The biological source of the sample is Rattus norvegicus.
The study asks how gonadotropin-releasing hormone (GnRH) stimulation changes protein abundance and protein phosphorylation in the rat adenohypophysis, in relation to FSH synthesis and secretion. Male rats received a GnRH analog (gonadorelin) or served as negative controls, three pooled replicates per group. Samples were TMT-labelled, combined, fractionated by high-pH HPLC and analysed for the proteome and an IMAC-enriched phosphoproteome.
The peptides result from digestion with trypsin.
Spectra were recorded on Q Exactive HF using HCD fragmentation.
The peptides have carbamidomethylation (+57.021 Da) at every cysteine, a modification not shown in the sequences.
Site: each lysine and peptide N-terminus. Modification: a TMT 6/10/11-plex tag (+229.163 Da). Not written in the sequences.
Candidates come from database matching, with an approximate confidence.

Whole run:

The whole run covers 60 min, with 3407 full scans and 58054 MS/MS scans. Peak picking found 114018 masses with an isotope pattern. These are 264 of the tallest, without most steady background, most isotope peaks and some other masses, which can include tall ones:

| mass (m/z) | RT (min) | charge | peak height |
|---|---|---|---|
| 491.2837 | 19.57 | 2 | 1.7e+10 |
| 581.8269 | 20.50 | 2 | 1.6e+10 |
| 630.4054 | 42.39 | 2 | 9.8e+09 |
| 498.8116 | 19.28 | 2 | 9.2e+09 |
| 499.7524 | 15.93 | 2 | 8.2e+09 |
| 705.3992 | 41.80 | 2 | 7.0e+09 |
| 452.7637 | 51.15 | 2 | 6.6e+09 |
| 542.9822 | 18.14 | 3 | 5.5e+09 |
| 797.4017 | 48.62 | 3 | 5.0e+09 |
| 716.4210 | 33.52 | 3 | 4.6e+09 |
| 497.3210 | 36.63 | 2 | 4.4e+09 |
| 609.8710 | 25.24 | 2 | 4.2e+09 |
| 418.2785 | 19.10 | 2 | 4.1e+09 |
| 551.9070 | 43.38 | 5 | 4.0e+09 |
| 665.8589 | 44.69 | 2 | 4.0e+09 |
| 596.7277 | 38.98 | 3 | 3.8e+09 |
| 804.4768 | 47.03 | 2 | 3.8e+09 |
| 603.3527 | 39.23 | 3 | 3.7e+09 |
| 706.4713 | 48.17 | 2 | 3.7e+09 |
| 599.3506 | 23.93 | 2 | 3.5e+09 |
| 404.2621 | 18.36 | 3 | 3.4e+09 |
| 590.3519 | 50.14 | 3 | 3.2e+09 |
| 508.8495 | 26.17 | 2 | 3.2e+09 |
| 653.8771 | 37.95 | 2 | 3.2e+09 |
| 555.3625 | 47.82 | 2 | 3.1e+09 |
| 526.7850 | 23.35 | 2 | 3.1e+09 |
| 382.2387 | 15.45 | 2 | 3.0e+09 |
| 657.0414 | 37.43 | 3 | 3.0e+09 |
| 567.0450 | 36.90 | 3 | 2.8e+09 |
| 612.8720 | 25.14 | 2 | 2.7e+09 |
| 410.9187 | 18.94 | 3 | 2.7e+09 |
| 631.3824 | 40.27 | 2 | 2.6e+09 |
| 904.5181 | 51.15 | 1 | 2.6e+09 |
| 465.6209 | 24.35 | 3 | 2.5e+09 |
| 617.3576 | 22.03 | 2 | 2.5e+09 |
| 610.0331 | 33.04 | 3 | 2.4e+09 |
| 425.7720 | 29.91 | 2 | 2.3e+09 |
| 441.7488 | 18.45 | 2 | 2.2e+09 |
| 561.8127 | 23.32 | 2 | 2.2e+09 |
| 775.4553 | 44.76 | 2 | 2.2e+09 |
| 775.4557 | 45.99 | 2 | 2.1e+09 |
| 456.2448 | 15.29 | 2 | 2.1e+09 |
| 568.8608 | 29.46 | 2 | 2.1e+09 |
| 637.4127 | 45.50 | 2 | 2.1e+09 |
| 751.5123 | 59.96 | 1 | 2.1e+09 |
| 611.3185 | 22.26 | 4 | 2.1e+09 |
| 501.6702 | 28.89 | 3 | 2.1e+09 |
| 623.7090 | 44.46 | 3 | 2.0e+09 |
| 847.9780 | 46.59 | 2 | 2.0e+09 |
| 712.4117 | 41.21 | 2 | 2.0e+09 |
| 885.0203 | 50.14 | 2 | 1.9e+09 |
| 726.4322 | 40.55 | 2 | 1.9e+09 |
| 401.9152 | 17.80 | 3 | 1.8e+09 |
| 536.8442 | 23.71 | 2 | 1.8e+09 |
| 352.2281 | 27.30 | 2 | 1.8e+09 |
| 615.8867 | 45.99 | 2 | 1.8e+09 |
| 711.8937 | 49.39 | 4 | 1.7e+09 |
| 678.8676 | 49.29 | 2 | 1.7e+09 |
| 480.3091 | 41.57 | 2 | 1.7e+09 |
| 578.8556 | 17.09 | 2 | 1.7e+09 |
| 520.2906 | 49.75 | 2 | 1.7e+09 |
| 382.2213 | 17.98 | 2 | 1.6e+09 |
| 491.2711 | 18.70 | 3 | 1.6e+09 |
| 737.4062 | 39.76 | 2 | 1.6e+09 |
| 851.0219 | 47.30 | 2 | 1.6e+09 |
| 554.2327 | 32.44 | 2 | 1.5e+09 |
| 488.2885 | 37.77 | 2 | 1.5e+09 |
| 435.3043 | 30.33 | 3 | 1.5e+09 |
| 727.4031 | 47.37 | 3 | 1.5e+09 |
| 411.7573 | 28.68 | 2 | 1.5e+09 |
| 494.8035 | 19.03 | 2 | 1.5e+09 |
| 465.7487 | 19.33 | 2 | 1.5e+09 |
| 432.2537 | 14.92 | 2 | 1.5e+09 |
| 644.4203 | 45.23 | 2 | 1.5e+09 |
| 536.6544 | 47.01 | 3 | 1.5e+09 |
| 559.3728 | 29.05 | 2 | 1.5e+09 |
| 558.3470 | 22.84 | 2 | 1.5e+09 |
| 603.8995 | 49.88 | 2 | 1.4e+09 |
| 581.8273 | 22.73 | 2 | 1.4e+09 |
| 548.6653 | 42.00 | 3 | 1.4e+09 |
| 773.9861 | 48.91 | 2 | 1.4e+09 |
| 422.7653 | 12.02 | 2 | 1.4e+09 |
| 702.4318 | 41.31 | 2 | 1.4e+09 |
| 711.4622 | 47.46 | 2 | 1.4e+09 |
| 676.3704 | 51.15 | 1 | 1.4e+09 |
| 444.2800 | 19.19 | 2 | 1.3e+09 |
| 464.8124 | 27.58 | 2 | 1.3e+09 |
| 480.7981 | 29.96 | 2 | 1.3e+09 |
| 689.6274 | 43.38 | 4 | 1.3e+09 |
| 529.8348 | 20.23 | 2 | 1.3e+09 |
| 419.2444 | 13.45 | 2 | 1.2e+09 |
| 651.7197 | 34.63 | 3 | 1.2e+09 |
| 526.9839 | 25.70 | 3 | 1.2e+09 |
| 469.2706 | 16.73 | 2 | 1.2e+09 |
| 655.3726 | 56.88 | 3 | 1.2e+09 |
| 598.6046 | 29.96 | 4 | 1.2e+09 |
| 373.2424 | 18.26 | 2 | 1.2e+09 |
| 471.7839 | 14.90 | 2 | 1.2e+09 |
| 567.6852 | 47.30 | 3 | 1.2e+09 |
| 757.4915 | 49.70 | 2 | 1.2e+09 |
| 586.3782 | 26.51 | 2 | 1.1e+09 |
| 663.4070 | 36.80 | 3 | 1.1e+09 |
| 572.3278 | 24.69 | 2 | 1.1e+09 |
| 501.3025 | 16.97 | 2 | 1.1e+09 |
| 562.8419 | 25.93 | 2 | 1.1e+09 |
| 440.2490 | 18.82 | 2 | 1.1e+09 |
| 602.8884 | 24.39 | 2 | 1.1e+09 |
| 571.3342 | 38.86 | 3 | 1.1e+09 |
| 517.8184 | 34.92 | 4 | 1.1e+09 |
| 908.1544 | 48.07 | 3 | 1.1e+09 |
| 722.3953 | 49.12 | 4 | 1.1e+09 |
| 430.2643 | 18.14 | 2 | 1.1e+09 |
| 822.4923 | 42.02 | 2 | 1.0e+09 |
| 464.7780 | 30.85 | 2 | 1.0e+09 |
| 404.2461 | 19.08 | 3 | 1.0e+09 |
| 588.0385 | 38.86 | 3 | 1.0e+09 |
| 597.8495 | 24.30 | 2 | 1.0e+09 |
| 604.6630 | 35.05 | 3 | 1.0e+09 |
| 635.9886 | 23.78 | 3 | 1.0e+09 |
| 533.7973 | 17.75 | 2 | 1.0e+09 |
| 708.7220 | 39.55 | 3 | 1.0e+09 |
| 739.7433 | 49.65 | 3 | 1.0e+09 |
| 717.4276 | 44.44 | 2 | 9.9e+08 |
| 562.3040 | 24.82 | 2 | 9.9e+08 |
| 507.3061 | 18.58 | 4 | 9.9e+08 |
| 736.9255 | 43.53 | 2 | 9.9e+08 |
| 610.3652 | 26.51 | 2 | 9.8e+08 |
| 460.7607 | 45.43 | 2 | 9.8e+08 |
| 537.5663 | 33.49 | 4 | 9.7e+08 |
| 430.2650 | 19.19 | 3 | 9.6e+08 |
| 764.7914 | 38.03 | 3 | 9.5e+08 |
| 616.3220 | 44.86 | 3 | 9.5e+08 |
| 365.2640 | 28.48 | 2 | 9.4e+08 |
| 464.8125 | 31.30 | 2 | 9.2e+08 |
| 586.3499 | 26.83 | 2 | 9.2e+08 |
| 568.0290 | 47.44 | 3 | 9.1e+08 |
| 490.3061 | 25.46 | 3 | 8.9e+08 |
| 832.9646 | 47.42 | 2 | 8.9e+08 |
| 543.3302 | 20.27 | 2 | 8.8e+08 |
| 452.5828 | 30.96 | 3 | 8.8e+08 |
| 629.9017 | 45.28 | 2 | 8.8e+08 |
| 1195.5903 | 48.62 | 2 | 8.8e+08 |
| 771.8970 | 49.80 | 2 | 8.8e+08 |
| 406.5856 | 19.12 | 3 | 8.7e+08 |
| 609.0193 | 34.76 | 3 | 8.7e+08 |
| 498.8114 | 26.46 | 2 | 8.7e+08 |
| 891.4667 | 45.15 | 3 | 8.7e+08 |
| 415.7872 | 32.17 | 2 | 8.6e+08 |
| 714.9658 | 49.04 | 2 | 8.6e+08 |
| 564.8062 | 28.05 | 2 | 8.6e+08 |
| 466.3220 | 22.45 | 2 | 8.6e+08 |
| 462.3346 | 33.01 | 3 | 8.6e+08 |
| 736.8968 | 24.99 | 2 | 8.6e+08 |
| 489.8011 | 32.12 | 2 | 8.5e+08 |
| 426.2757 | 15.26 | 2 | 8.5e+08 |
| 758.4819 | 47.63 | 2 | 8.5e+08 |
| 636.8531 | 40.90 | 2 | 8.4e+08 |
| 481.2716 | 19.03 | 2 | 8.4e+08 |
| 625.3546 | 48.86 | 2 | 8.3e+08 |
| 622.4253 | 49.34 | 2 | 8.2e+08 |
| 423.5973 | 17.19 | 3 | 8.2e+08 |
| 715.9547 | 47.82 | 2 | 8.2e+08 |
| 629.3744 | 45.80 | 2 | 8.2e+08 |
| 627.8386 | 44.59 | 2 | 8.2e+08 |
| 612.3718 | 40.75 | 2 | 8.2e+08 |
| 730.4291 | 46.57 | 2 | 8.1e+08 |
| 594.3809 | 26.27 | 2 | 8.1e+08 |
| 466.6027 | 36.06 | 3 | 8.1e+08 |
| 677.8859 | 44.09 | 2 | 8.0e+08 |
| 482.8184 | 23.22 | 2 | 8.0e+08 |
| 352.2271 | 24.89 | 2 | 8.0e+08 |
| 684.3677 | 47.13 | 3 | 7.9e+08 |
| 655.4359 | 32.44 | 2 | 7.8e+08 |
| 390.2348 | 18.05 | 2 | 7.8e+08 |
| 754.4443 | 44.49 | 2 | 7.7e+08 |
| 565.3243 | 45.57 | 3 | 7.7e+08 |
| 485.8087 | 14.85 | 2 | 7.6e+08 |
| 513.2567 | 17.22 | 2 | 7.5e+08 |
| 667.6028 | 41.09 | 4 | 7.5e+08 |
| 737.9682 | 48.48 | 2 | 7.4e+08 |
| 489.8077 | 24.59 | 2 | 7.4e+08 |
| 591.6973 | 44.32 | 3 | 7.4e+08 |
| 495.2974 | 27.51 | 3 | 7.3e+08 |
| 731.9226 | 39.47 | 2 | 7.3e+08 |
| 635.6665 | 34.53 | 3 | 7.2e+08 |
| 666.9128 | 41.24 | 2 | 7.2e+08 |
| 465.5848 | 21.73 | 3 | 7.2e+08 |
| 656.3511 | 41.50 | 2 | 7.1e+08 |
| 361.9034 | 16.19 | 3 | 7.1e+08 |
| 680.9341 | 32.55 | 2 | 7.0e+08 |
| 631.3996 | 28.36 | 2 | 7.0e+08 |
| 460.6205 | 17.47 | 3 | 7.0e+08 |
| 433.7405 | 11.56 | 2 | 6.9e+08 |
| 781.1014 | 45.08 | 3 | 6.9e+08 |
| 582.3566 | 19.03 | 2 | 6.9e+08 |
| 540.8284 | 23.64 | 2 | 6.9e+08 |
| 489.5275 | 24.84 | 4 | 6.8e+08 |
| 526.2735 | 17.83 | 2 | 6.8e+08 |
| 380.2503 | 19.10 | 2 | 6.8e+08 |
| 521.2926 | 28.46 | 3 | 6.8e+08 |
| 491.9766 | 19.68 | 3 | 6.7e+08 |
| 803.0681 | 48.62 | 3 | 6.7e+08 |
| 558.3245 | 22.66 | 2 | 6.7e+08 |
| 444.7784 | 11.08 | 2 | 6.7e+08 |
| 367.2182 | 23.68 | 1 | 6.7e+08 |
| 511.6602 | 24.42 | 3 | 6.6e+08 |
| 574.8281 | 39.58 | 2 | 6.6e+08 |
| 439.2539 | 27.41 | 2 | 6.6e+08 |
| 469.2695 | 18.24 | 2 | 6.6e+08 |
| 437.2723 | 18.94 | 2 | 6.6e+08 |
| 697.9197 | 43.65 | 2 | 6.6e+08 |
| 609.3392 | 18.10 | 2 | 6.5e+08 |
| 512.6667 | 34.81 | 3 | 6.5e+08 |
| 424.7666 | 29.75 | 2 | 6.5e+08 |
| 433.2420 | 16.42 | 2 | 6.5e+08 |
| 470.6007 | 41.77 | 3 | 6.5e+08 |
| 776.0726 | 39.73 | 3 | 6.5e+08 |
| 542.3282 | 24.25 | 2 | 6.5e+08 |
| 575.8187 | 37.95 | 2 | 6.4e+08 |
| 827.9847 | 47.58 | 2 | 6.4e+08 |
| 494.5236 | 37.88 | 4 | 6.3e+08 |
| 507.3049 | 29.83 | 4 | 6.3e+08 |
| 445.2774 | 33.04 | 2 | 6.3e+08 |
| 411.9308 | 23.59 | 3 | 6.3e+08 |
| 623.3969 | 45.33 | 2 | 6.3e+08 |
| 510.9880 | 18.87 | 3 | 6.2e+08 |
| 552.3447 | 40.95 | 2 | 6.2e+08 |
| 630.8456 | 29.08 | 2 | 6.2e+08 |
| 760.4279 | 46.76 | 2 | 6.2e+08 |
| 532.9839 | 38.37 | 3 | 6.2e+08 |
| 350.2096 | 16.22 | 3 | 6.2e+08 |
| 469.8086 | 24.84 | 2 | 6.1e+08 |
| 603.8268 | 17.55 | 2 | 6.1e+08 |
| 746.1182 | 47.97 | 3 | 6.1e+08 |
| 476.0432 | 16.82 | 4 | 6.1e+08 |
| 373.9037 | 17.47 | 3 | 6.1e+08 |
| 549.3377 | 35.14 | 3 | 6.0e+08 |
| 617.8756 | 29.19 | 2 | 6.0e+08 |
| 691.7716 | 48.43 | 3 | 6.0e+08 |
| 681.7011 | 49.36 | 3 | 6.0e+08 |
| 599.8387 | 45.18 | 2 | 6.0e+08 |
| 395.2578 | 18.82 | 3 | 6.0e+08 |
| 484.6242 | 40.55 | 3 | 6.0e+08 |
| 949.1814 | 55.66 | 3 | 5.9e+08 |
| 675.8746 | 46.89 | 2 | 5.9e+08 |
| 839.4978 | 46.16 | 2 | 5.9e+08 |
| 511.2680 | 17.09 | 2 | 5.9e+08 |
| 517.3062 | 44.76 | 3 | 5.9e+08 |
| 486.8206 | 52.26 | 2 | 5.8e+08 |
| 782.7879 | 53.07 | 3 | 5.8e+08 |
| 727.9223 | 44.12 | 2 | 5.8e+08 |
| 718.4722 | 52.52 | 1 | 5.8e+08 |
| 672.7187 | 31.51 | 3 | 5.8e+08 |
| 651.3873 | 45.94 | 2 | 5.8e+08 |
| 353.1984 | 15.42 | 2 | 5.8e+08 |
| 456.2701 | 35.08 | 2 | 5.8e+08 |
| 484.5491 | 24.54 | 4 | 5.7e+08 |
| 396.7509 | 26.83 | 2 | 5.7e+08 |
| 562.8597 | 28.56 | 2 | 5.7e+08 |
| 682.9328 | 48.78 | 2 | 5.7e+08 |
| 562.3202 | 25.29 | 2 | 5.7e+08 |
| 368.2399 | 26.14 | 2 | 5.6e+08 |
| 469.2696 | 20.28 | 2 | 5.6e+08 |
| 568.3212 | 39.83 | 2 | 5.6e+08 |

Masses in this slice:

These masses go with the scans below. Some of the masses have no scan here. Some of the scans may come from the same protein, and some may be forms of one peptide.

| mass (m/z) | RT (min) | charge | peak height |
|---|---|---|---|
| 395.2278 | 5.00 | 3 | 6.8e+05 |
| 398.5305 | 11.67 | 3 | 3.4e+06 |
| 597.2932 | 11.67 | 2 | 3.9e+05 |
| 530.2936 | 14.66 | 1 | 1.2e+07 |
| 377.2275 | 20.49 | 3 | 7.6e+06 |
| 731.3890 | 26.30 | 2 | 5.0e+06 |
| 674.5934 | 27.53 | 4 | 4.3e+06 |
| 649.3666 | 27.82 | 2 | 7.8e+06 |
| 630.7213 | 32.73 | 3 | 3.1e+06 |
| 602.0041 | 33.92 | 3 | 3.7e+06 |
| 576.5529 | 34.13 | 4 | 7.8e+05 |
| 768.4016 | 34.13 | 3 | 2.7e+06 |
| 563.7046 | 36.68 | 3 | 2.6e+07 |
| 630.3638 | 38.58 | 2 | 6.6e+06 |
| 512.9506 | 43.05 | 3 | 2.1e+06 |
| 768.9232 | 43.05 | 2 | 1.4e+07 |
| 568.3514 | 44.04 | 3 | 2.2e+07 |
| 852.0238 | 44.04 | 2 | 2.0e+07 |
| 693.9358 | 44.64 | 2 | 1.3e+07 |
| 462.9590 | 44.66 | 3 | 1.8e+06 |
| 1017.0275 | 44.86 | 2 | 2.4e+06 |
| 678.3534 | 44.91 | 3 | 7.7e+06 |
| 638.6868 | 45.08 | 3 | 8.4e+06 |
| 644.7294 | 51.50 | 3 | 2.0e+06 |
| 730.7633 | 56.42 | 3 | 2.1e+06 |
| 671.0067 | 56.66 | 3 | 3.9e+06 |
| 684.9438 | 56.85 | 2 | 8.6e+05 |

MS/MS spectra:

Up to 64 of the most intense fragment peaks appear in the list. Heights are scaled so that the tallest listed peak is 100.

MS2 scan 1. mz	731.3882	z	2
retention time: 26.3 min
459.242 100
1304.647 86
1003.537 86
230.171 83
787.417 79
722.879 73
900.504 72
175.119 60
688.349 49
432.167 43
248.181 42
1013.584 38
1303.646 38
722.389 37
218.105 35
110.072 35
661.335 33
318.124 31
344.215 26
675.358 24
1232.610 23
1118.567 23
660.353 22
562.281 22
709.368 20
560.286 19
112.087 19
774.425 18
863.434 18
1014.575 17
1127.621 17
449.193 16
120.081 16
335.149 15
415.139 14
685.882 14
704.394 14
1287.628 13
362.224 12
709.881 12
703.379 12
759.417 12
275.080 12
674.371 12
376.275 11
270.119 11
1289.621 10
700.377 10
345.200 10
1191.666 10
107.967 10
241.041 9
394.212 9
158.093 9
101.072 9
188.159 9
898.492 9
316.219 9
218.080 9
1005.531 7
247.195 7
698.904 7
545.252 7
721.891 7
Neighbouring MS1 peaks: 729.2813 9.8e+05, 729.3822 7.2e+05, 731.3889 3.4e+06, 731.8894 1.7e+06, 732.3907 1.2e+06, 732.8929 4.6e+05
Leading candidate: NESQVTRENR
Estimated probability: 45%
Source protein: Glutamate-rich 5 (Erich5, F1M6T7), if the peptide is right
What each peak is:
175.119 → y1
675.358 → y5
774.425 → y6
1118.567 → y9
344.215 → b1
560.286 → b3
688.349 → b4
787.417 → b5
158.093 → y1-NH3
316.219 → a1
660.353 → a4
722.389 → precursor-H2O 2+
722.879 → precursor-NH3 2+
101.072 → imm. Q
112.087 → imm. R-NH3
230.171 → intact tag

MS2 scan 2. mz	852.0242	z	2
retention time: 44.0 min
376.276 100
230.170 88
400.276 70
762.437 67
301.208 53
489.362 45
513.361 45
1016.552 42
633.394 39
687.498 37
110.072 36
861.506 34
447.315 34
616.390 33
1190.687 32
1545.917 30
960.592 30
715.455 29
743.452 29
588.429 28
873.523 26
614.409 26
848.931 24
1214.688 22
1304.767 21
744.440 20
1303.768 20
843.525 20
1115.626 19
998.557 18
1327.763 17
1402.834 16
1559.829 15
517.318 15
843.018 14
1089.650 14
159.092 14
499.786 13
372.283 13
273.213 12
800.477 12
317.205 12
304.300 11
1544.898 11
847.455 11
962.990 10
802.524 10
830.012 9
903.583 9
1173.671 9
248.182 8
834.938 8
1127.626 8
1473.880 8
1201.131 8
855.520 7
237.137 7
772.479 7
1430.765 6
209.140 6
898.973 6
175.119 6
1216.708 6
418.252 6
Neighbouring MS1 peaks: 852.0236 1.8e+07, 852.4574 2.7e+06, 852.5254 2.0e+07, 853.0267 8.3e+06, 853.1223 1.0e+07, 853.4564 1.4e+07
Leading candidate: AVLTEGTDVVIK
Estimated probability: 99%
Source protein: Isoleucine--tRNA ligase, mitochondrial (Iars2, A0A0G2K261)
What each peak is:
376.276 → y1
489.362 → y2
588.429 → y3
687.498 → y4
802.524 → y5
903.583 → y6
960.592 → y7
1089.650 → y8
1190.687 → y9
1303.768 → y10
1402.834 → y11
301.208 → b1
400.276 → b2
513.361 → b3
614.409 → b4
743.452 → b5
800.477 → b6
1016.552 → b8
1115.626 → b9
1214.688 → b10
1327.763 → b11
1173.671 → y9-NH3
273.213 → a1
372.283 → a2
715.455 → a5
772.479 → a6
843.018 → precursor-H2O 2+
230.170 → intact tag
843.525 → precursor-H2O 2+ 13C
1304.767 → y10 13C

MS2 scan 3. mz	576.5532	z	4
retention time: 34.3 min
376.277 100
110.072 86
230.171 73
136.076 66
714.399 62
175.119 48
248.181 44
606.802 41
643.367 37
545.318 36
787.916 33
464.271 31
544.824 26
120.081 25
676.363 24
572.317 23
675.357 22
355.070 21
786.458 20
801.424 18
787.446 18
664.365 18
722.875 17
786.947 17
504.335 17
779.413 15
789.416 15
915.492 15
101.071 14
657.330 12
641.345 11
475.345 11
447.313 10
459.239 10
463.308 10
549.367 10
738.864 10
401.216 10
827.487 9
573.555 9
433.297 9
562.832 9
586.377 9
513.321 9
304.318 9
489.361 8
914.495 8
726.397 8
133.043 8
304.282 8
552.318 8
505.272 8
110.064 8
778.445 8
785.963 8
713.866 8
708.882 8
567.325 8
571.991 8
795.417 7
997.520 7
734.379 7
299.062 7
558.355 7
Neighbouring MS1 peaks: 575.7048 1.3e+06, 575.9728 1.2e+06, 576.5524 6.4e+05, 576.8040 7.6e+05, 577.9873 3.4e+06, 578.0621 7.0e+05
Leading candidate: GGDLAAIYTPDAQHCQK
Estimated probability: 99%
Source protein: Plasma kallikrein (Klkb1, P14272)
What each peak is:
376.277 → y1
504.335 → y2
664.365 → y3
801.424 → y4
401.216 → y4 2+
606.802 → y8 2+
657.330 → y9 2+
738.864 → y10 2+
459.239 → b3
572.317 → b4
643.367 → b5
714.399 → b6
827.487 → b7
101.071 → imm. Q
110.072 → imm. H
133.043 → imm. C(cam)
136.076 → imm. Y
230.171 → intact tag

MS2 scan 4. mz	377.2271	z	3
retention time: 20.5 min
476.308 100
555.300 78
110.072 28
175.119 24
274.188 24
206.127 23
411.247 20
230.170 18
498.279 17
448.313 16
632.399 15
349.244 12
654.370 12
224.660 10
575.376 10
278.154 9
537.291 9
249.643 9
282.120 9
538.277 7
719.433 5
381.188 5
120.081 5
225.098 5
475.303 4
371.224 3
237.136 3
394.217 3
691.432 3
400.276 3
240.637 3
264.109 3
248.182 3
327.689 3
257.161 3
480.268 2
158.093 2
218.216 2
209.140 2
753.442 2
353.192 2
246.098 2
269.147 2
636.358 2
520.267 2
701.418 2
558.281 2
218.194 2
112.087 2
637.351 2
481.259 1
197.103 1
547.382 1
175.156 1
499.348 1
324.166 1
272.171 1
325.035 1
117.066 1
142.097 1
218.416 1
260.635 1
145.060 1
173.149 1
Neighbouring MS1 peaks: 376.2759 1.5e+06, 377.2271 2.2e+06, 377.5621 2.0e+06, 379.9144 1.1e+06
Leading candidate: FVVGSHVR
Estimated probability: 99%
Source protein: DNA replication licensing factor MCM2 (Mcm2, D3ZP96)
What each peak is:
175.119 → y1
274.188 → y2
411.247 → y3
206.127 → y3 2+
498.279 → y4
249.643 → y4 2+
555.300 → y5
278.154 → y5 2+
654.370 → y6
327.689 → y6 2+
753.442 → y7
476.308 → b2
575.376 → b3
632.399 → b4
719.433 → b5
158.093 → y1-NH3
257.161 → y2-NH3
394.217 → y3-NH3
480.268 → y4-H2O
240.637 → y4-H2O 2+
537.291 → y5-H2O
538.277 → y5-NH3
269.147 → y5-H2O 2+
636.358 → y6-H2O
701.418 → b5-H2O
349.244 → a1
448.313 → a2
547.382 → a3
691.432 → a5
371.224 → precursor-H2O 3+
117.066 → int(GS-CO)
145.060 → int(GS)
197.103 → int(SH-CO)
209.140 → int(HV-CO)
225.098 → int(SH)
237.136 → int(HV)
264.109 → int(GSH-H2O)
282.120 → int(GSH)
324.166 → int(SHV)
381.188 → int(VGSH)
110.072 → imm. H
112.087 → imm. R-NH3
120.081 → imm. F
230.170 → intact tag

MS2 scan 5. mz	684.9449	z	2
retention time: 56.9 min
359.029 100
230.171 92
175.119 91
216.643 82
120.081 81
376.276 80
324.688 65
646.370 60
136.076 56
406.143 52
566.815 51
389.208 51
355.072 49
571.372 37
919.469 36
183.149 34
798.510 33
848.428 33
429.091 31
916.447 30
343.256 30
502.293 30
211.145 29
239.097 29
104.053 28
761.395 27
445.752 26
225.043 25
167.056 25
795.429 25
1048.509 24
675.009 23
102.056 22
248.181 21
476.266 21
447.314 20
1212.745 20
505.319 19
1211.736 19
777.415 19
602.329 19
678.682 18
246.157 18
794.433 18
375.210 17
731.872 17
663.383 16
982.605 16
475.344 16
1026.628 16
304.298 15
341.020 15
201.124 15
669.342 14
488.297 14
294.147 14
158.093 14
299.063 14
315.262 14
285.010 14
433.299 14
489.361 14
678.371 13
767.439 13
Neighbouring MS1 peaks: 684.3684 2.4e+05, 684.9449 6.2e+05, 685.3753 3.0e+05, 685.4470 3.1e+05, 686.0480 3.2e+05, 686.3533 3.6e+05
Leading candidate: LLDNLLALVR
Estimated probability: 40%
Source protein: Exportin-5 (Xpo5, A0A8I6AKL8), if the peptide is right
What each peak is:
175.119 → y1
798.510 → y7
1026.628 → y9
343.256 → b1
571.372 → b3
982.605 → b7
158.093 → y1-NH3
315.262 → a1
230.171 → intact tag
Apparently also in the isolation window: RFDEILEASDGIMVAR (3+, m/z 684.37): y2 246.157, y4 476.266, y6 646.370, y7 761.395, y8 848.428, y9 919.469, y10 1048.509

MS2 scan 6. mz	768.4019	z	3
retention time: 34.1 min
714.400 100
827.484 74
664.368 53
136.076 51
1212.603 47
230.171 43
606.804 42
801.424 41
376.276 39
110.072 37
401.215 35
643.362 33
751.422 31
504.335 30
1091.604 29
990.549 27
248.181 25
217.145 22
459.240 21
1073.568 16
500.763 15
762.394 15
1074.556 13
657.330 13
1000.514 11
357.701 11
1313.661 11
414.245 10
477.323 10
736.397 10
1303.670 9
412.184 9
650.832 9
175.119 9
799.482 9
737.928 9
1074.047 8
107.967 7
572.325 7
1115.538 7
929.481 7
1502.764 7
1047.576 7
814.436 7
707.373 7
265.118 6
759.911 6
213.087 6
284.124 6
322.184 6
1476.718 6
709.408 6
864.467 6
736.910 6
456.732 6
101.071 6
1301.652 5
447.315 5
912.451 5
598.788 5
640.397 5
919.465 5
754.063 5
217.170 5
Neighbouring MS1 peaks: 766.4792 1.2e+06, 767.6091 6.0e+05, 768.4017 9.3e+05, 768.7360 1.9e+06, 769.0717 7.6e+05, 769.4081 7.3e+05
The same neutral mass as scan 3, in a different charge state and at about the same time. Shared peaks include scan 3's b7, y1, y2, y3, y4, y4 2+, y8 2+ and y9 2+.
Leading candidate: GGDLAAIYTPDAQHCQK
Estimated probability: 99%
Source protein: Plasma kallikrein (Klkb1, P14272)
What each peak is:
376.276 → y1
504.335 → y2
664.368 → y3
801.424 → y4
401.215 → y4 2+
929.481 → y5
1000.514 → y6
500.763 → y6 2+
1115.538 → y7
1212.603 → y8
606.804 → y8 2+
1313.661 → y9
657.330 → y9 2+
1476.718 → y10
459.240 → b3
572.325 → b4
643.362 → b5
714.400 → b6
827.484 → b7
990.549 → b8
1091.604 → b9
1303.670 → b11
1502.764 → b13
912.451 → y5-NH3
456.732 → y5-NH3 2+
762.394 → precursor-H2O 3+
213.087 → int(PD)
265.118 → int(YT)
284.124 → int(PDA)
412.184 → int(PDAQ)
101.071 → imm. Q
110.072 → imm. H
136.076 → imm. Y
230.171 → intact tag

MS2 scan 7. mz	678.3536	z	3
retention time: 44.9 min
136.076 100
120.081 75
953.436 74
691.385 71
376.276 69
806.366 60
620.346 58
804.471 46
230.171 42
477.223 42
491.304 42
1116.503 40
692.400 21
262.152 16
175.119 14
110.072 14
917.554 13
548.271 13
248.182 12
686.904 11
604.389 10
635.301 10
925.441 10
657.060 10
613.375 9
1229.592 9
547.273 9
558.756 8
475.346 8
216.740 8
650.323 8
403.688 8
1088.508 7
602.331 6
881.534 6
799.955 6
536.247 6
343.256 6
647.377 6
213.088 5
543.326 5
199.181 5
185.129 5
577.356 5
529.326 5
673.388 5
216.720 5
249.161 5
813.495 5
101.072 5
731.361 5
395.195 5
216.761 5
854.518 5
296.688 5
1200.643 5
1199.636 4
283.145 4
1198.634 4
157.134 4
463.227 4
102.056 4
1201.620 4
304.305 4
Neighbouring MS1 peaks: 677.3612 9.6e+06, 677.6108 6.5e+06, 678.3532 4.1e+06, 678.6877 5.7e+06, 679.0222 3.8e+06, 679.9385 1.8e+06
Leading candidate: CSASGNFYILAEDK
Estimated probability: 99%
Source protein: Isoleucine--tRNA ligase, mitochondrial (Iars2, A0A0G2K261)
What each peak is:
376.276 → y1
491.304 → y2
620.346 → y3
691.385 → y4
804.471 → y5
917.554 → y6
548.271 → b3
635.301 → b4
806.366 → b6
953.436 → b7
1116.503 → b8
1229.592 → b9
602.331 → y3-H2O
925.441 → a7
1088.508 → a8
157.134 → int(LA-CO)
185.129 → int(LA)
102.056 → imm. E
120.081 → imm. F
136.076 → imm. Y
230.171 → intact tag

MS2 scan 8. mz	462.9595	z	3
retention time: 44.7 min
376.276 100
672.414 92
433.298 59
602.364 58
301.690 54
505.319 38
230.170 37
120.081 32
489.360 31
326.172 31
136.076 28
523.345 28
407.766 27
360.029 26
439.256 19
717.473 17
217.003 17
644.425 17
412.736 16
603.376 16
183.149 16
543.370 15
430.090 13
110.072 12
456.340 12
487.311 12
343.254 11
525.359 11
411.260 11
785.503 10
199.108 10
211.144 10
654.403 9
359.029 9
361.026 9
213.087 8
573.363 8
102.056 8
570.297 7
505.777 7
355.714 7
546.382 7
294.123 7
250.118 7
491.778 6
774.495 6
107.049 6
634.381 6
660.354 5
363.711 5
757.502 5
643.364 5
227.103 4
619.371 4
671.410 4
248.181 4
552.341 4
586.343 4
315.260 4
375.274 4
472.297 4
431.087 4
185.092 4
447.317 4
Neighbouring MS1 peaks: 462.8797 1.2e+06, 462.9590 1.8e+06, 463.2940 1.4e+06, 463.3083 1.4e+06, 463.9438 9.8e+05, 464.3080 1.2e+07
Leading candidate: LLSEIPEK
Estimated probability: 95%
Source protein: Spectrin repeat containing, nuclear envelope family member 3 (Syne3, A0ABK0KWW8)
What each peak is:
376.276 → y1
505.319 → y2
301.690 → y3 2+
343.254 → b1
456.340 → b2
543.370 → b3
672.414 → b4
785.503 → b5
487.311 → y2-H2O
525.359 → b3-H2O
654.403 → b4-H2O
315.260 → a1
757.502 → a5
102.056 → imm. E
230.170 → intact tag

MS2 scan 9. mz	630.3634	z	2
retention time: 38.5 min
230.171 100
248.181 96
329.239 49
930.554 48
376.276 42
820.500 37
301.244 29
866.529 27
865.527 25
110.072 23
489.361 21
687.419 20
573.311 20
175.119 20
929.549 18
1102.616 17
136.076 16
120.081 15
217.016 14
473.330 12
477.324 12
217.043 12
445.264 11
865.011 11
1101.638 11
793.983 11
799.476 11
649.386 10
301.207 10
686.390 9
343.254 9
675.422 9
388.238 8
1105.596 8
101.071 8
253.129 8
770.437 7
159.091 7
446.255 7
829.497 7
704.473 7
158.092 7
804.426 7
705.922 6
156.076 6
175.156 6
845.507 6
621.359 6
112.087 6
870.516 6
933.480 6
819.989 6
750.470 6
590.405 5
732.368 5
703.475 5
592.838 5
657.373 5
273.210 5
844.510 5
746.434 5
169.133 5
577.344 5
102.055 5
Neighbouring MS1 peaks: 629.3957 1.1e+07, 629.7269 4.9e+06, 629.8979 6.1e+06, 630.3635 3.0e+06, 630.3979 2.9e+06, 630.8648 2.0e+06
Leading candidate: VEDLLAQSR
Estimated probability: 99%
Source protein: Ciliary rootlet coiled-coil, rootletin (Crocc, A0A8I5ZN13)
What each peak is:
175.119 → y1
687.419 → y6
329.239 → b1
573.311 → b3
686.390 → b4
799.476 → b5
870.516 → b6
158.092 → y1-NH3
301.244 → a1
621.359 → precursor-H2O 2+
101.071 → imm. Q
102.055 → imm. E
112.087 → imm. R-NH3
230.171 → intact tag

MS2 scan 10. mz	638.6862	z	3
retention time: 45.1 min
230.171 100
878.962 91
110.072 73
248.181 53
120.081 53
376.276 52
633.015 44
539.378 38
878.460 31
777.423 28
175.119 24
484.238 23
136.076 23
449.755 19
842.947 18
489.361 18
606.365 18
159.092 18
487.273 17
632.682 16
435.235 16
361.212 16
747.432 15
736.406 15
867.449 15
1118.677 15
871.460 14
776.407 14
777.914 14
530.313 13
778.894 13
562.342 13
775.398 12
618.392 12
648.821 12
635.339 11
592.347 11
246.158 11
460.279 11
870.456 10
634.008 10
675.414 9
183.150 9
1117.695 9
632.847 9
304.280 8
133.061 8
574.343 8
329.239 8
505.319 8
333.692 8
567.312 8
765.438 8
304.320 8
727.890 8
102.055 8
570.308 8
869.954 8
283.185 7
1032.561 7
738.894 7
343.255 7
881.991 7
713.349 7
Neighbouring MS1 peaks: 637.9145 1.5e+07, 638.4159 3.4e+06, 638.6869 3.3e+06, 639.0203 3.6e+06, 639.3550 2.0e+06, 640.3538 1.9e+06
Leading candidate: MVNSNLASVEELK + a sodium ion in place of a proton (+21.982 Da) (site open)
Estimated probability: 90%
Source protein: Pyruvate dehydrogenase E1 component subunit alpha, somatic form, mitochondrial (Pdha1, P26284)
What each peak is:
376.276 → y1
489.361 → y2
727.890 → y11 2+
777.423 → y12 2+
361.212 → b1
460.279 → b2
775.398 → b5
871.460 → b6-NH3
632.682 → precursor-H2O 3+
633.015 → precursor-NH3 3+
102.055 → imm. E
230.171 → intact tag

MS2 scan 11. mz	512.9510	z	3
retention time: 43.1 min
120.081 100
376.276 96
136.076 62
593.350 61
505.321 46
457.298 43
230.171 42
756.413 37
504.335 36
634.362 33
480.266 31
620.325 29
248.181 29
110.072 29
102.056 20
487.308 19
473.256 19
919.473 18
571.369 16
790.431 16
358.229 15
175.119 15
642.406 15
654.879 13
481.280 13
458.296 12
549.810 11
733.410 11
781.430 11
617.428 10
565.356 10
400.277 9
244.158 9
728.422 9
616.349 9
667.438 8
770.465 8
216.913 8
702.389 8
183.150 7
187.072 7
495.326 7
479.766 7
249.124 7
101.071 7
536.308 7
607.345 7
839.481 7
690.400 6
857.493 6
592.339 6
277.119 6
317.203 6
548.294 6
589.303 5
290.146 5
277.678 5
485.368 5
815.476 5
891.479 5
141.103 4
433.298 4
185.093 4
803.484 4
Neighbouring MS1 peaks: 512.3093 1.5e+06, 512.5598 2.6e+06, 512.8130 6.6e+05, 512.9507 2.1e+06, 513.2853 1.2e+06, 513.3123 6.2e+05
Leading candidate: SYLYFEEK
Estimated probability: 99%
Source protein: ASH2 like histone lysine methyltransferase complex subunit (Ash2l, A0A0G2JT90)
What each peak is:
376.276 → y1
505.321 → y2
634.362 → y3
781.430 → y4
317.203 → b1
480.266 → b2
593.350 → b3
756.413 → b4
487.308 → y2-H2O
244.158 → y2-H2O 2+
616.349 → y3-H2O
565.356 → a3
728.422 → a4
249.124 → int(FE-CO)
277.119 → int(FE)
102.056 → imm. E
120.081 → imm. F
136.076 → imm. Y
230.171 → intact tag
Apparently also in the isolation window: NEFLGELQK (3+, m/z 512.63): b2 473.256, y2 504.335, b3 620.325, b4 733.410, b5 790.431, y5 803.484, b6 919.473

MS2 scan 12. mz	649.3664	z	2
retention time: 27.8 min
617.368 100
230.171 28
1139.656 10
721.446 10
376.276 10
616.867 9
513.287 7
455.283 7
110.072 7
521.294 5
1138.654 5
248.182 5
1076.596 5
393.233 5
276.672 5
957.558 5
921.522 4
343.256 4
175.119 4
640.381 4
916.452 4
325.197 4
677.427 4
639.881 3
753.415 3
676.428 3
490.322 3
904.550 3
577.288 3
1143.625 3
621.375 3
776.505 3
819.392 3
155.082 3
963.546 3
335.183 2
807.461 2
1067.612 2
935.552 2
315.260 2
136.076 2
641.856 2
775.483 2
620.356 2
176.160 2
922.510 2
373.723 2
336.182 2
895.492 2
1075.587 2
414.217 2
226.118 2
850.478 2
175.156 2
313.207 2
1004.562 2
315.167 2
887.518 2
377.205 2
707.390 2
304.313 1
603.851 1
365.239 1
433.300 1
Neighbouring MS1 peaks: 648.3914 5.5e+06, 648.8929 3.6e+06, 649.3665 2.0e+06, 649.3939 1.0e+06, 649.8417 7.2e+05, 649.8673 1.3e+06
Leading candidate: M[Oxidation]AEPFTK
Estimated probability: 85%
Source protein: Exportin-5 (Xpo5, A0A8I6AKL8)
What each peak is:
376.276 → y1
721.446 → y4
850.478 → y5
921.522 → y6
377.205 → b1
577.288 → b3
513.287 → b3-CH4SO
617.368 → precursor-CH4SO 2+
230.171 → intact tag

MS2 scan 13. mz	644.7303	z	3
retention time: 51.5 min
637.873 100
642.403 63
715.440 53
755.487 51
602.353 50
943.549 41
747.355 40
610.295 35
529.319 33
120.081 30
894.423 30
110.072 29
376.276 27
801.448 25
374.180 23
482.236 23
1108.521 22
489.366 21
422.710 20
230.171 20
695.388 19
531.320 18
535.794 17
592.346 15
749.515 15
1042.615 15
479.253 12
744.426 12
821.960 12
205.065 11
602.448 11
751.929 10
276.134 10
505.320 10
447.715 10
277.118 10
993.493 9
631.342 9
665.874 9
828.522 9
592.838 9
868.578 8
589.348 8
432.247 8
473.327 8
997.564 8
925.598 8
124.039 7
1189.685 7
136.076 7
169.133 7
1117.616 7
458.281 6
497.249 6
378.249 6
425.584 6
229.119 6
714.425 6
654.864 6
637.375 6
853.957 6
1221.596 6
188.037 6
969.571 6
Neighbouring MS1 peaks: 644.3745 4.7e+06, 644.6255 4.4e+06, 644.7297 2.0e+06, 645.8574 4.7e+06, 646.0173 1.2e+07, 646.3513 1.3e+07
Leading candidate: RDNNDLLLFILK
Estimated probability: 99%
Source protein: DNA replication licensing factor MCM2 (Mcm2, D3ZP96)
What each peak is:
376.276 → y1
489.366 → y2
602.448 → y3
749.515 → y4
422.710 → b5 2+
479.253 → b6 2+
535.794 → b7 2+
592.346 → b8 2+
665.874 → b9 2+
120.081 → imm. F
230.171 → intact tag
Apparently also in the isolation window: DLAILLGM[Oxidation]LDPAEKDEK (4+, m/z 644.37): b2 458.281, y2 505.320, b3 529.319, b4 642.403, b5 755.487, b6 868.578, b7 925.598

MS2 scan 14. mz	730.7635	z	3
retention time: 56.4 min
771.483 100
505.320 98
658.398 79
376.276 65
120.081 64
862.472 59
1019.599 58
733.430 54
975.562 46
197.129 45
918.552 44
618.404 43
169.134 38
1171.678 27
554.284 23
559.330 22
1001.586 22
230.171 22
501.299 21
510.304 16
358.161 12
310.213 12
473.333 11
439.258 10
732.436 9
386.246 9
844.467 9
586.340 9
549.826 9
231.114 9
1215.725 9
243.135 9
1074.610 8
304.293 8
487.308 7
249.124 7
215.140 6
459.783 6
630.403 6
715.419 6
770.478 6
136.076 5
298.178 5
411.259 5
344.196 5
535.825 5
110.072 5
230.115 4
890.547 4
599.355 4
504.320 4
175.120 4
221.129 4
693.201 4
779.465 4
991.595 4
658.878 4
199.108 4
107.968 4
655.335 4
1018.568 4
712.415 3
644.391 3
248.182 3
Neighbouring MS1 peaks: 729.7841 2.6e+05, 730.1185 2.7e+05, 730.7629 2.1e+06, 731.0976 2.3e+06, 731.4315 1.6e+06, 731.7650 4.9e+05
Leading candidate: SLEVIFTPVIEDIEK
Estimated probability: 99%
Source protein: Vascular cell adhesion protein 1 (Vcam1, P29534)
What each peak is:
376.276 → y1
505.320 → y2
618.404 → y3
733.430 → y4
862.472 → y5
975.562 → y6
1171.678 → y8
586.340 → y8 2+
559.330 → b3
658.398 → b4
771.483 → b5
918.552 → b6
1019.599 → b7
1215.725 → b9
487.308 → y2-H2O
715.419 → y4-H2O
844.467 → y5-H2O
1001.586 → b7-H2O
630.403 → a4
169.134 → int(PV-CO)
197.129 → int(PV)
199.108 → int(TP)
215.140 → int(LE-CO)
221.129 → int(FT-CO)
231.114 → int(FT-H2O)
243.135 → int(LE)
249.124 → int(FT)
298.178 → int(TPV)
310.213 → int(PVI)
358.161 → int(IED)
411.259 → int(TPVI)
439.258 → int(PVIE)
554.284 → int(PVIED)
120.081 → imm. F
230.171 → intact tag

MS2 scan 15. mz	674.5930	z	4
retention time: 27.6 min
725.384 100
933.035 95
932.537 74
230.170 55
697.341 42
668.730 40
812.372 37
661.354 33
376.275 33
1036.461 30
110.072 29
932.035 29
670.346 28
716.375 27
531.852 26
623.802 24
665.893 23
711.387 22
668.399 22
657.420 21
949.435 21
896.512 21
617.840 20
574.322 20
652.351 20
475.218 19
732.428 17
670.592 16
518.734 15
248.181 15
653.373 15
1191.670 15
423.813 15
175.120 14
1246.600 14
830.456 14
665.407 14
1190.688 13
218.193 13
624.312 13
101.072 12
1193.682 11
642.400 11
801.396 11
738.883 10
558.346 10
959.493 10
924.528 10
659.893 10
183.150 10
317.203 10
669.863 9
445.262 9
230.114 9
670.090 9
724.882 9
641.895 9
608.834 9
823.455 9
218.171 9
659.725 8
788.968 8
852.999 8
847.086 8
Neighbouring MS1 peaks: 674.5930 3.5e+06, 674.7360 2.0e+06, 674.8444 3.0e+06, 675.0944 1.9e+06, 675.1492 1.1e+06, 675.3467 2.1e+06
Leading candidate: KTEESNSSQPLSHDGGFFNR
Estimated probability: 90%
Source protein: G kinase-anchoring protein 1 (Gkap1, Q5XIG5)
What each peak is:
175.120 → y1
697.341 → y6
812.372 → y7
949.435 → y8
475.218 → y8 2+
1036.461 → y9
518.734 → y9 2+
1246.600 → y11
623.802 → y11 2+
574.322 → b6 2+
617.840 → b7 2+
661.354 → b8 2+
725.384 → b9 2+
830.456 → b11 2+
608.834 → b7-H2O 2+
652.351 → b8-H2O 2+
716.375 → b9-H2O 2+
670.090 → precursor-H2O 4+
101.072 → imm. Q
110.072 → imm. H
230.170 → intact tag
670.346 → precursor-H2O 4+ 13C
670.592 → precursor-H2O 4+ 13C2

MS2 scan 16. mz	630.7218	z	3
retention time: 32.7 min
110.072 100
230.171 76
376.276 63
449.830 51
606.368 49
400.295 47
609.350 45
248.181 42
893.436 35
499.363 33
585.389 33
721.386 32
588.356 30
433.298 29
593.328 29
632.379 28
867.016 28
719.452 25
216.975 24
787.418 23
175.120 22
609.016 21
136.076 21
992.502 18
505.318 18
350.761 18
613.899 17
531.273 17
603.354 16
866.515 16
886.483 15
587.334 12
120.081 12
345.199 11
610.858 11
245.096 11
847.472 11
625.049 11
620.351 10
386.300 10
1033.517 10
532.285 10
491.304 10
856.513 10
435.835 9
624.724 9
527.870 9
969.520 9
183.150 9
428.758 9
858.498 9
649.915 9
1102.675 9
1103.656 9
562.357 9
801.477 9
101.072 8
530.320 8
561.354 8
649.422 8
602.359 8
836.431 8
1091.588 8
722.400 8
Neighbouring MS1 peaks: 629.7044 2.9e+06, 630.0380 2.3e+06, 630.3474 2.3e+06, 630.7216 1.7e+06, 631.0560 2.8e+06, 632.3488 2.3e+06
Leading candidate: KLVVVGDGACGK
Estimated probability: 99%
Source protein: Rho-related GTP-binding protein RhoB (Rhob, P62747)
What each peak is:
376.276 → y1
433.298 → y2
593.328 → y3
721.386 → y5
893.436 → y7
992.502 → y8
350.761 → b2 2+
400.295 → b3 2+
449.830 → b4 2+
499.363 → b5 2+
527.870 → b6 2+
585.389 → b7 2+
613.899 → b8 2+
649.422 → b9 2+
624.724 → precursor-H2O 3+
625.049 → precursor-NH3 3+
230.171 → intact tag

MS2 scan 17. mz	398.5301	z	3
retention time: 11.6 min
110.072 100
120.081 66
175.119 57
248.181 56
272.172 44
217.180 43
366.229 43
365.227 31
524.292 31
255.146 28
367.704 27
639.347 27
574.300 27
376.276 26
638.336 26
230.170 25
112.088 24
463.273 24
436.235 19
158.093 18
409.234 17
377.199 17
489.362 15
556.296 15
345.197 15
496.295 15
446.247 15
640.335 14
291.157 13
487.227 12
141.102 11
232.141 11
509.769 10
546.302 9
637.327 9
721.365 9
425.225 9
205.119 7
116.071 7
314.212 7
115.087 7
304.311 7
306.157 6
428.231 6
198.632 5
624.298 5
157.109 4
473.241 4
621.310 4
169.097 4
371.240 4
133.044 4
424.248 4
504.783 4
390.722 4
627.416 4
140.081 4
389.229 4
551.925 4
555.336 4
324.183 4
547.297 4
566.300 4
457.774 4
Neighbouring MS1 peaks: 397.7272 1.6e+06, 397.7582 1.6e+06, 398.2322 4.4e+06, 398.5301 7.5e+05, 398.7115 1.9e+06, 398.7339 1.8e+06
Leading candidate: M[Oxidation]CTFHPR
Estimated probability: 95%
Source protein: Plasma kallikrein (Klkb1, P14272)
What each peak is:
175.119 → y1
272.172 → y2
409.234 → y3
205.119 → y3 2+
556.296 → y4
377.199 → b1
157.109 → y1-H2O
158.093 → y1-NH3
255.146 → y2-NH3
639.347 → y5-H2O
473.241 → b2-CH4SO
110.072 → imm. H
112.088 → imm. R-NH3
120.081 → imm. F
133.044 → imm. C(cam)
230.170 → intact tag

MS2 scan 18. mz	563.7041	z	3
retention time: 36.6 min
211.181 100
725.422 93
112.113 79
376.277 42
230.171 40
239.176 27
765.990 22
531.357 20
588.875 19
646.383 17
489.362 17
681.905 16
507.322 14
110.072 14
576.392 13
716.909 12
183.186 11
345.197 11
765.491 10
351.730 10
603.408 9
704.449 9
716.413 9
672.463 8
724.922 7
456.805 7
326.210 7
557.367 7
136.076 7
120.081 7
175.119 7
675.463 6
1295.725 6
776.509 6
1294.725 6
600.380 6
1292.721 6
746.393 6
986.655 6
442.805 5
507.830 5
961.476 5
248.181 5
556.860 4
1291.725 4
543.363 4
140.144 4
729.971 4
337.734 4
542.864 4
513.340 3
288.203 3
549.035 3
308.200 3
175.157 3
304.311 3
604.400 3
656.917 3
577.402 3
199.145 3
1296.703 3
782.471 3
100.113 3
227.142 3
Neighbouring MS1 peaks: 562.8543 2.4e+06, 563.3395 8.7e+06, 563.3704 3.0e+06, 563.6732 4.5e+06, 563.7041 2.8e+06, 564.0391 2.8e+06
Leading candidate: DKPLTVSLK picked at isotope +1
Estimated probability: 99%
Source protein: G kinase-anchoring protein 1 (Gkap1, Q5XIG5)
What each peak is:
376.277 → y1
489.362 → y2
576.392 → y3
675.463 → y4
776.509 → y5
986.655 → y7
672.463 → y8 2+
345.197 → b1
351.730 → b2 2+
456.805 → b4 2+
507.322 → b5 2+
556.860 → b6 2+
600.380 → b7 2+
656.917 → b8 2+
782.471 → b3-NH3
557.367 → precursor-H2O 3+
230.171 → intact tag

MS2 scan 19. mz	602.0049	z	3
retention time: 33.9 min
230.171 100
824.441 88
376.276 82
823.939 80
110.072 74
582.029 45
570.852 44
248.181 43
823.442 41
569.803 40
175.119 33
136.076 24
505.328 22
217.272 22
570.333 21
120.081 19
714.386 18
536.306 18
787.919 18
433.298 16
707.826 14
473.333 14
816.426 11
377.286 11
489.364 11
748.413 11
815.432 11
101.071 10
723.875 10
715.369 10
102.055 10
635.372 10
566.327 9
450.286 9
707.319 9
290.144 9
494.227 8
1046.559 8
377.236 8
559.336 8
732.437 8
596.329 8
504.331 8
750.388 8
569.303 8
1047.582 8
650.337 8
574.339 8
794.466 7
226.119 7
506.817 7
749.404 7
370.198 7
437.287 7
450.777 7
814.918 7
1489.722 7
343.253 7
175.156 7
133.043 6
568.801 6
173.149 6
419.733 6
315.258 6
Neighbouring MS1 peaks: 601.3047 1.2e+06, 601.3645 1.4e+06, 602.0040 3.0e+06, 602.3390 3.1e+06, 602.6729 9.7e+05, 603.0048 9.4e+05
Leading candidate: unassigned

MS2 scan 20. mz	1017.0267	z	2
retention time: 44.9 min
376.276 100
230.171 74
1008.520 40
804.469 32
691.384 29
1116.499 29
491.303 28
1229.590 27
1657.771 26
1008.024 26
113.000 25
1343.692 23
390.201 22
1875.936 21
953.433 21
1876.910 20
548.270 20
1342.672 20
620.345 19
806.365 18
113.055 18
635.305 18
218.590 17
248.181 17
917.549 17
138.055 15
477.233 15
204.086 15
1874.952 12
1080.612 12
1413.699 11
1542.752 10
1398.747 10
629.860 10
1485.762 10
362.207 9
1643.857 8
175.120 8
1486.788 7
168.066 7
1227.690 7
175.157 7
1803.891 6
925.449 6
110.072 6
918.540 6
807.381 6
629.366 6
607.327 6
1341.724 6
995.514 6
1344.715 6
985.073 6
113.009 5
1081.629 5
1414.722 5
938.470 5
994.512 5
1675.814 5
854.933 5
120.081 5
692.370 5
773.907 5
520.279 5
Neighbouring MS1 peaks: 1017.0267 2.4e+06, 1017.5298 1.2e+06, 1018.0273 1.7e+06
The same neutral mass as scan 7, at another charge and at about the same time. Shared peaks include that scan's b8, b9, y1, y2, y3, y4, y5 and y6.
Leading candidate: CSASGNFYILAEDK
Estimated probability: 99%
Source protein: Isoleucine--tRNA ligase, mitochondrial (Iars2, A0A0G2K261)
What each peak is:
376.276 → y1
491.303 → y2
620.345 → y3
691.384 → y4
804.469 → y5
917.549 → y6
1080.612 → y7
1227.690 → y8
1341.724 → y9
1398.747 → y10
1485.762 → y11
1643.857 → y13
390.201 → b1
477.233 → b2
548.270 → b3
635.305 → b4
806.365 → b6
953.433 → b7
1116.499 → b8
1229.590 → b9
1342.672 → b10
1413.699 → b11
1542.752 → b12
1657.771 → b13
362.207 → a1
520.279 → a3
1008.024 → precursor-H2O 2+
1008.520 → precursor-NH3 2+
120.081 → imm. F
230.171 → intact tag

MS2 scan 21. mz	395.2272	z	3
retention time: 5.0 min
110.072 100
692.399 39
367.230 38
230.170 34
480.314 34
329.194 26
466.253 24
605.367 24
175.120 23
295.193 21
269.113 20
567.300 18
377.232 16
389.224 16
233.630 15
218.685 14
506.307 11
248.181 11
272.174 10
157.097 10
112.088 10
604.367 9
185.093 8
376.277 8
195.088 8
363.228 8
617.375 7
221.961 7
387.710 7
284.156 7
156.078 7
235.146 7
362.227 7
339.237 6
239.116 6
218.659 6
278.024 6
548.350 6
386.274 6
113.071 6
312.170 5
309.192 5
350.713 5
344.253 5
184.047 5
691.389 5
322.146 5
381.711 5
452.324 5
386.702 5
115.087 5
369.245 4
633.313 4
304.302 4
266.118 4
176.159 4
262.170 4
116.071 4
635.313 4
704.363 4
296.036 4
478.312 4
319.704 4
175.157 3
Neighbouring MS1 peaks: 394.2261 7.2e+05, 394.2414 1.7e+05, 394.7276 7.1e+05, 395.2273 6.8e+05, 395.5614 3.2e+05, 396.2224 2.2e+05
Leading candidate: HLHTHGPR
Estimated probability: 99%
Source protein: Transcription factor YY2 (Yy1, Q8CHJ4)
What each peak is:
175.120 → y1
272.174 → y2
329.194 → y3
466.253 → y4
233.630 → y4 2+
567.300 → y5
284.156 → y5 2+
704.363 → y6
367.230 → b1
480.314 → b2
617.375 → b3
309.192 → b3 2+
312.170 → y3-NH3
350.713 → b4-H2O 2+
339.237 → a1
452.324 → a2
389.224 → precursor-H2O 3+
195.088 → int(HG)
239.116 → int(HT)
110.072 → imm. H
112.088 → imm. R-NH3
230.170 → intact tag

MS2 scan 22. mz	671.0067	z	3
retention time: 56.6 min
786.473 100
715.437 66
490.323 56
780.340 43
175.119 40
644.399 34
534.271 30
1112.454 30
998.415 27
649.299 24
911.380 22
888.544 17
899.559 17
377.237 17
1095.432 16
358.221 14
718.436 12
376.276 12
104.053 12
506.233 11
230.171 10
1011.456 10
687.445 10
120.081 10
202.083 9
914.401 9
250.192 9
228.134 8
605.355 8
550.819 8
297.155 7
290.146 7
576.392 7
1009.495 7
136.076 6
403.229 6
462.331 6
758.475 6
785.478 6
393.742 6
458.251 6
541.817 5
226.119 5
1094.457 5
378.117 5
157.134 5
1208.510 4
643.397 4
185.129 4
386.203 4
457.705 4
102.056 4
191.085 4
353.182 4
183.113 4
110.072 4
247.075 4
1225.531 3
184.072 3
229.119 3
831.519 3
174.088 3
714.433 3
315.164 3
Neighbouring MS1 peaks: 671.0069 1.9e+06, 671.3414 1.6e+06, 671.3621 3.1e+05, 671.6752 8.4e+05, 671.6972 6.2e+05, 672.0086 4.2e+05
Leading candidate: FIPGAALNSMMDMLDR
Estimated probability: 99%
Source protein: Isoleucine--tRNA ligase, mitochondrial (Iars2, A0A0G2K261)
What each peak is:
175.119 → y1
290.146 → y2
403.229 → y3
534.271 → y4
649.299 → y5
780.340 → y6
911.380 → y7
998.415 → y8
1112.454 → y9
1225.531 → y10
377.237 → b1
490.323 → b2
644.399 → b4
715.437 → b5
786.473 → b6
899.559 → b7
386.203 → y3-NH3
1095.432 → y9-NH3
1208.510 → y10-NH3
462.331 → a2
687.445 → a5
758.475 → a6
157.134 → int(AL-CO)
174.088 → int(NS-CO)
184.072 → int(NS-H2O)
185.129 → int(AL)
202.083 → int(NS)
226.119 → int(PGA)
228.134 → int(LN)
229.119 → int(LD)
247.075 → int(MD)
297.155 → int(PGAA)
315.164 → int(LNS)
378.117 → int(MMD)
104.053 → imm. M
120.081 → imm. F
230.171 → intact tag
Apparently also in the isolation window: IFDLIGLPPEDDWPR (3+, m/z 671.36): y3 458.251, b4 718.436, b5 831.519, b6 888.544, y7 914.401, y8 1011.456

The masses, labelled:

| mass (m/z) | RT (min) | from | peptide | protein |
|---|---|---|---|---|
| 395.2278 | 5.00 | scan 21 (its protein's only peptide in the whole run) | HLHTHGPR | Yy1 (rests on one peptide) |
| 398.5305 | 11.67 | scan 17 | M[Oxidation]CTFHPR | Klkb1 |
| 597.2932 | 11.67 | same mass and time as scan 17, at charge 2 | M[Oxidation]CTFHPR | Klkb1 |
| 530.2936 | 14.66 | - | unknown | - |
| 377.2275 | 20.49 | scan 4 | FVVGSHVR | Mcm2 |
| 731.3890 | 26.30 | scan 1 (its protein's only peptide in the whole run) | NESQVTRENR (only a guess) | Erich5, if the peptide is right (rests on one peptide) |
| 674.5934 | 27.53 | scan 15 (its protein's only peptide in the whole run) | KTEESNSSQPLSHDGGFFNR | Gkap1 (rests on one peptide) |
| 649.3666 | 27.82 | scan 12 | M[Oxidation]AEPFTK | Xpo5 |
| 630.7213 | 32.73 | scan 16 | KLVVVGDGACGK | Rhob |
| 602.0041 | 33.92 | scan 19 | unknown | - |
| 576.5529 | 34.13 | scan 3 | GGDLAAIYTPDAQHCQK | Klkb1 |
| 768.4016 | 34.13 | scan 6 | GGDLAAIYTPDAQHCQK | Klkb1 |
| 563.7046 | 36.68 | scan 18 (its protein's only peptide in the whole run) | DKPLTVSLK picked at isotope +1 | Gkap1 (rests on one peptide) |
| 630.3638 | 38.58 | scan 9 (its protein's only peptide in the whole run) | VEDLLAQSR | Crocc (rests on one peptide) |
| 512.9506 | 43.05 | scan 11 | SYLYFEEK | Ash2l |
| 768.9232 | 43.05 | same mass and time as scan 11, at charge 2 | SYLYFEEK | Ash2l |
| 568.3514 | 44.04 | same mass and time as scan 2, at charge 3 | AVLTEGTDVVIK | Iars2 |
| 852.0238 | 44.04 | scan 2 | AVLTEGTDVVIK | Iars2 |
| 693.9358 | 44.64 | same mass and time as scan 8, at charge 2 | LLSEIPEK | Syne3 |
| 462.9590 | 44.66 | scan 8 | LLSEIPEK | Syne3 |
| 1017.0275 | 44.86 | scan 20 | CSASGNFYILAEDK | Iars2 |
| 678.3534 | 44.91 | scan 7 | CSASGNFYILAEDK | Iars2 |
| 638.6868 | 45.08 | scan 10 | MVNSNLASVEELK, carrying a sodium ion in place of a proton (+21.982 Da) at an undetermined site | Pdha1 |
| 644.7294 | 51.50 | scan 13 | RDNNDLLLFILK | Mcm2 |
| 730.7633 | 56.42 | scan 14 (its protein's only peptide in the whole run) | SLEVIFTPVIEDIEK | Vcam1 (rests on one peptide) |
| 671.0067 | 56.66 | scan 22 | FIPGAALNSMMDMLDR | Iars2 |
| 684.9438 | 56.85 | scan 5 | LLDNLLALVR (only a guess) | Xpo5, if the peptide is right |

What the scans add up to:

- Scans 2, 7, 20 and 22: 3 peptides of Isoleucine--tRNA ligase, mitochondrial (Iars2, A0A0G2K261). These scans cover residues 323-336, 434-445 and 501-516 of its 986 residues.
- Scans 3, 6 and 17: 2 peptides of Plasma kallikrein (Klkb1, P14272). These scans cover residues 33-56 of its 638 residues.
- Scans 4 and 13: 2 peptides of DNA replication licensing factor MCM2 (Mcm2, D3ZP96). These scans cover residues 679-686 and 827-838 of its 905 residues.
- Scans 15 and 18: 2 peptides of G kinase-anchoring protein 1 (Gkap1, Q5XIG5). These scans cover residues 174-182 and 193-212 of its 366 residues.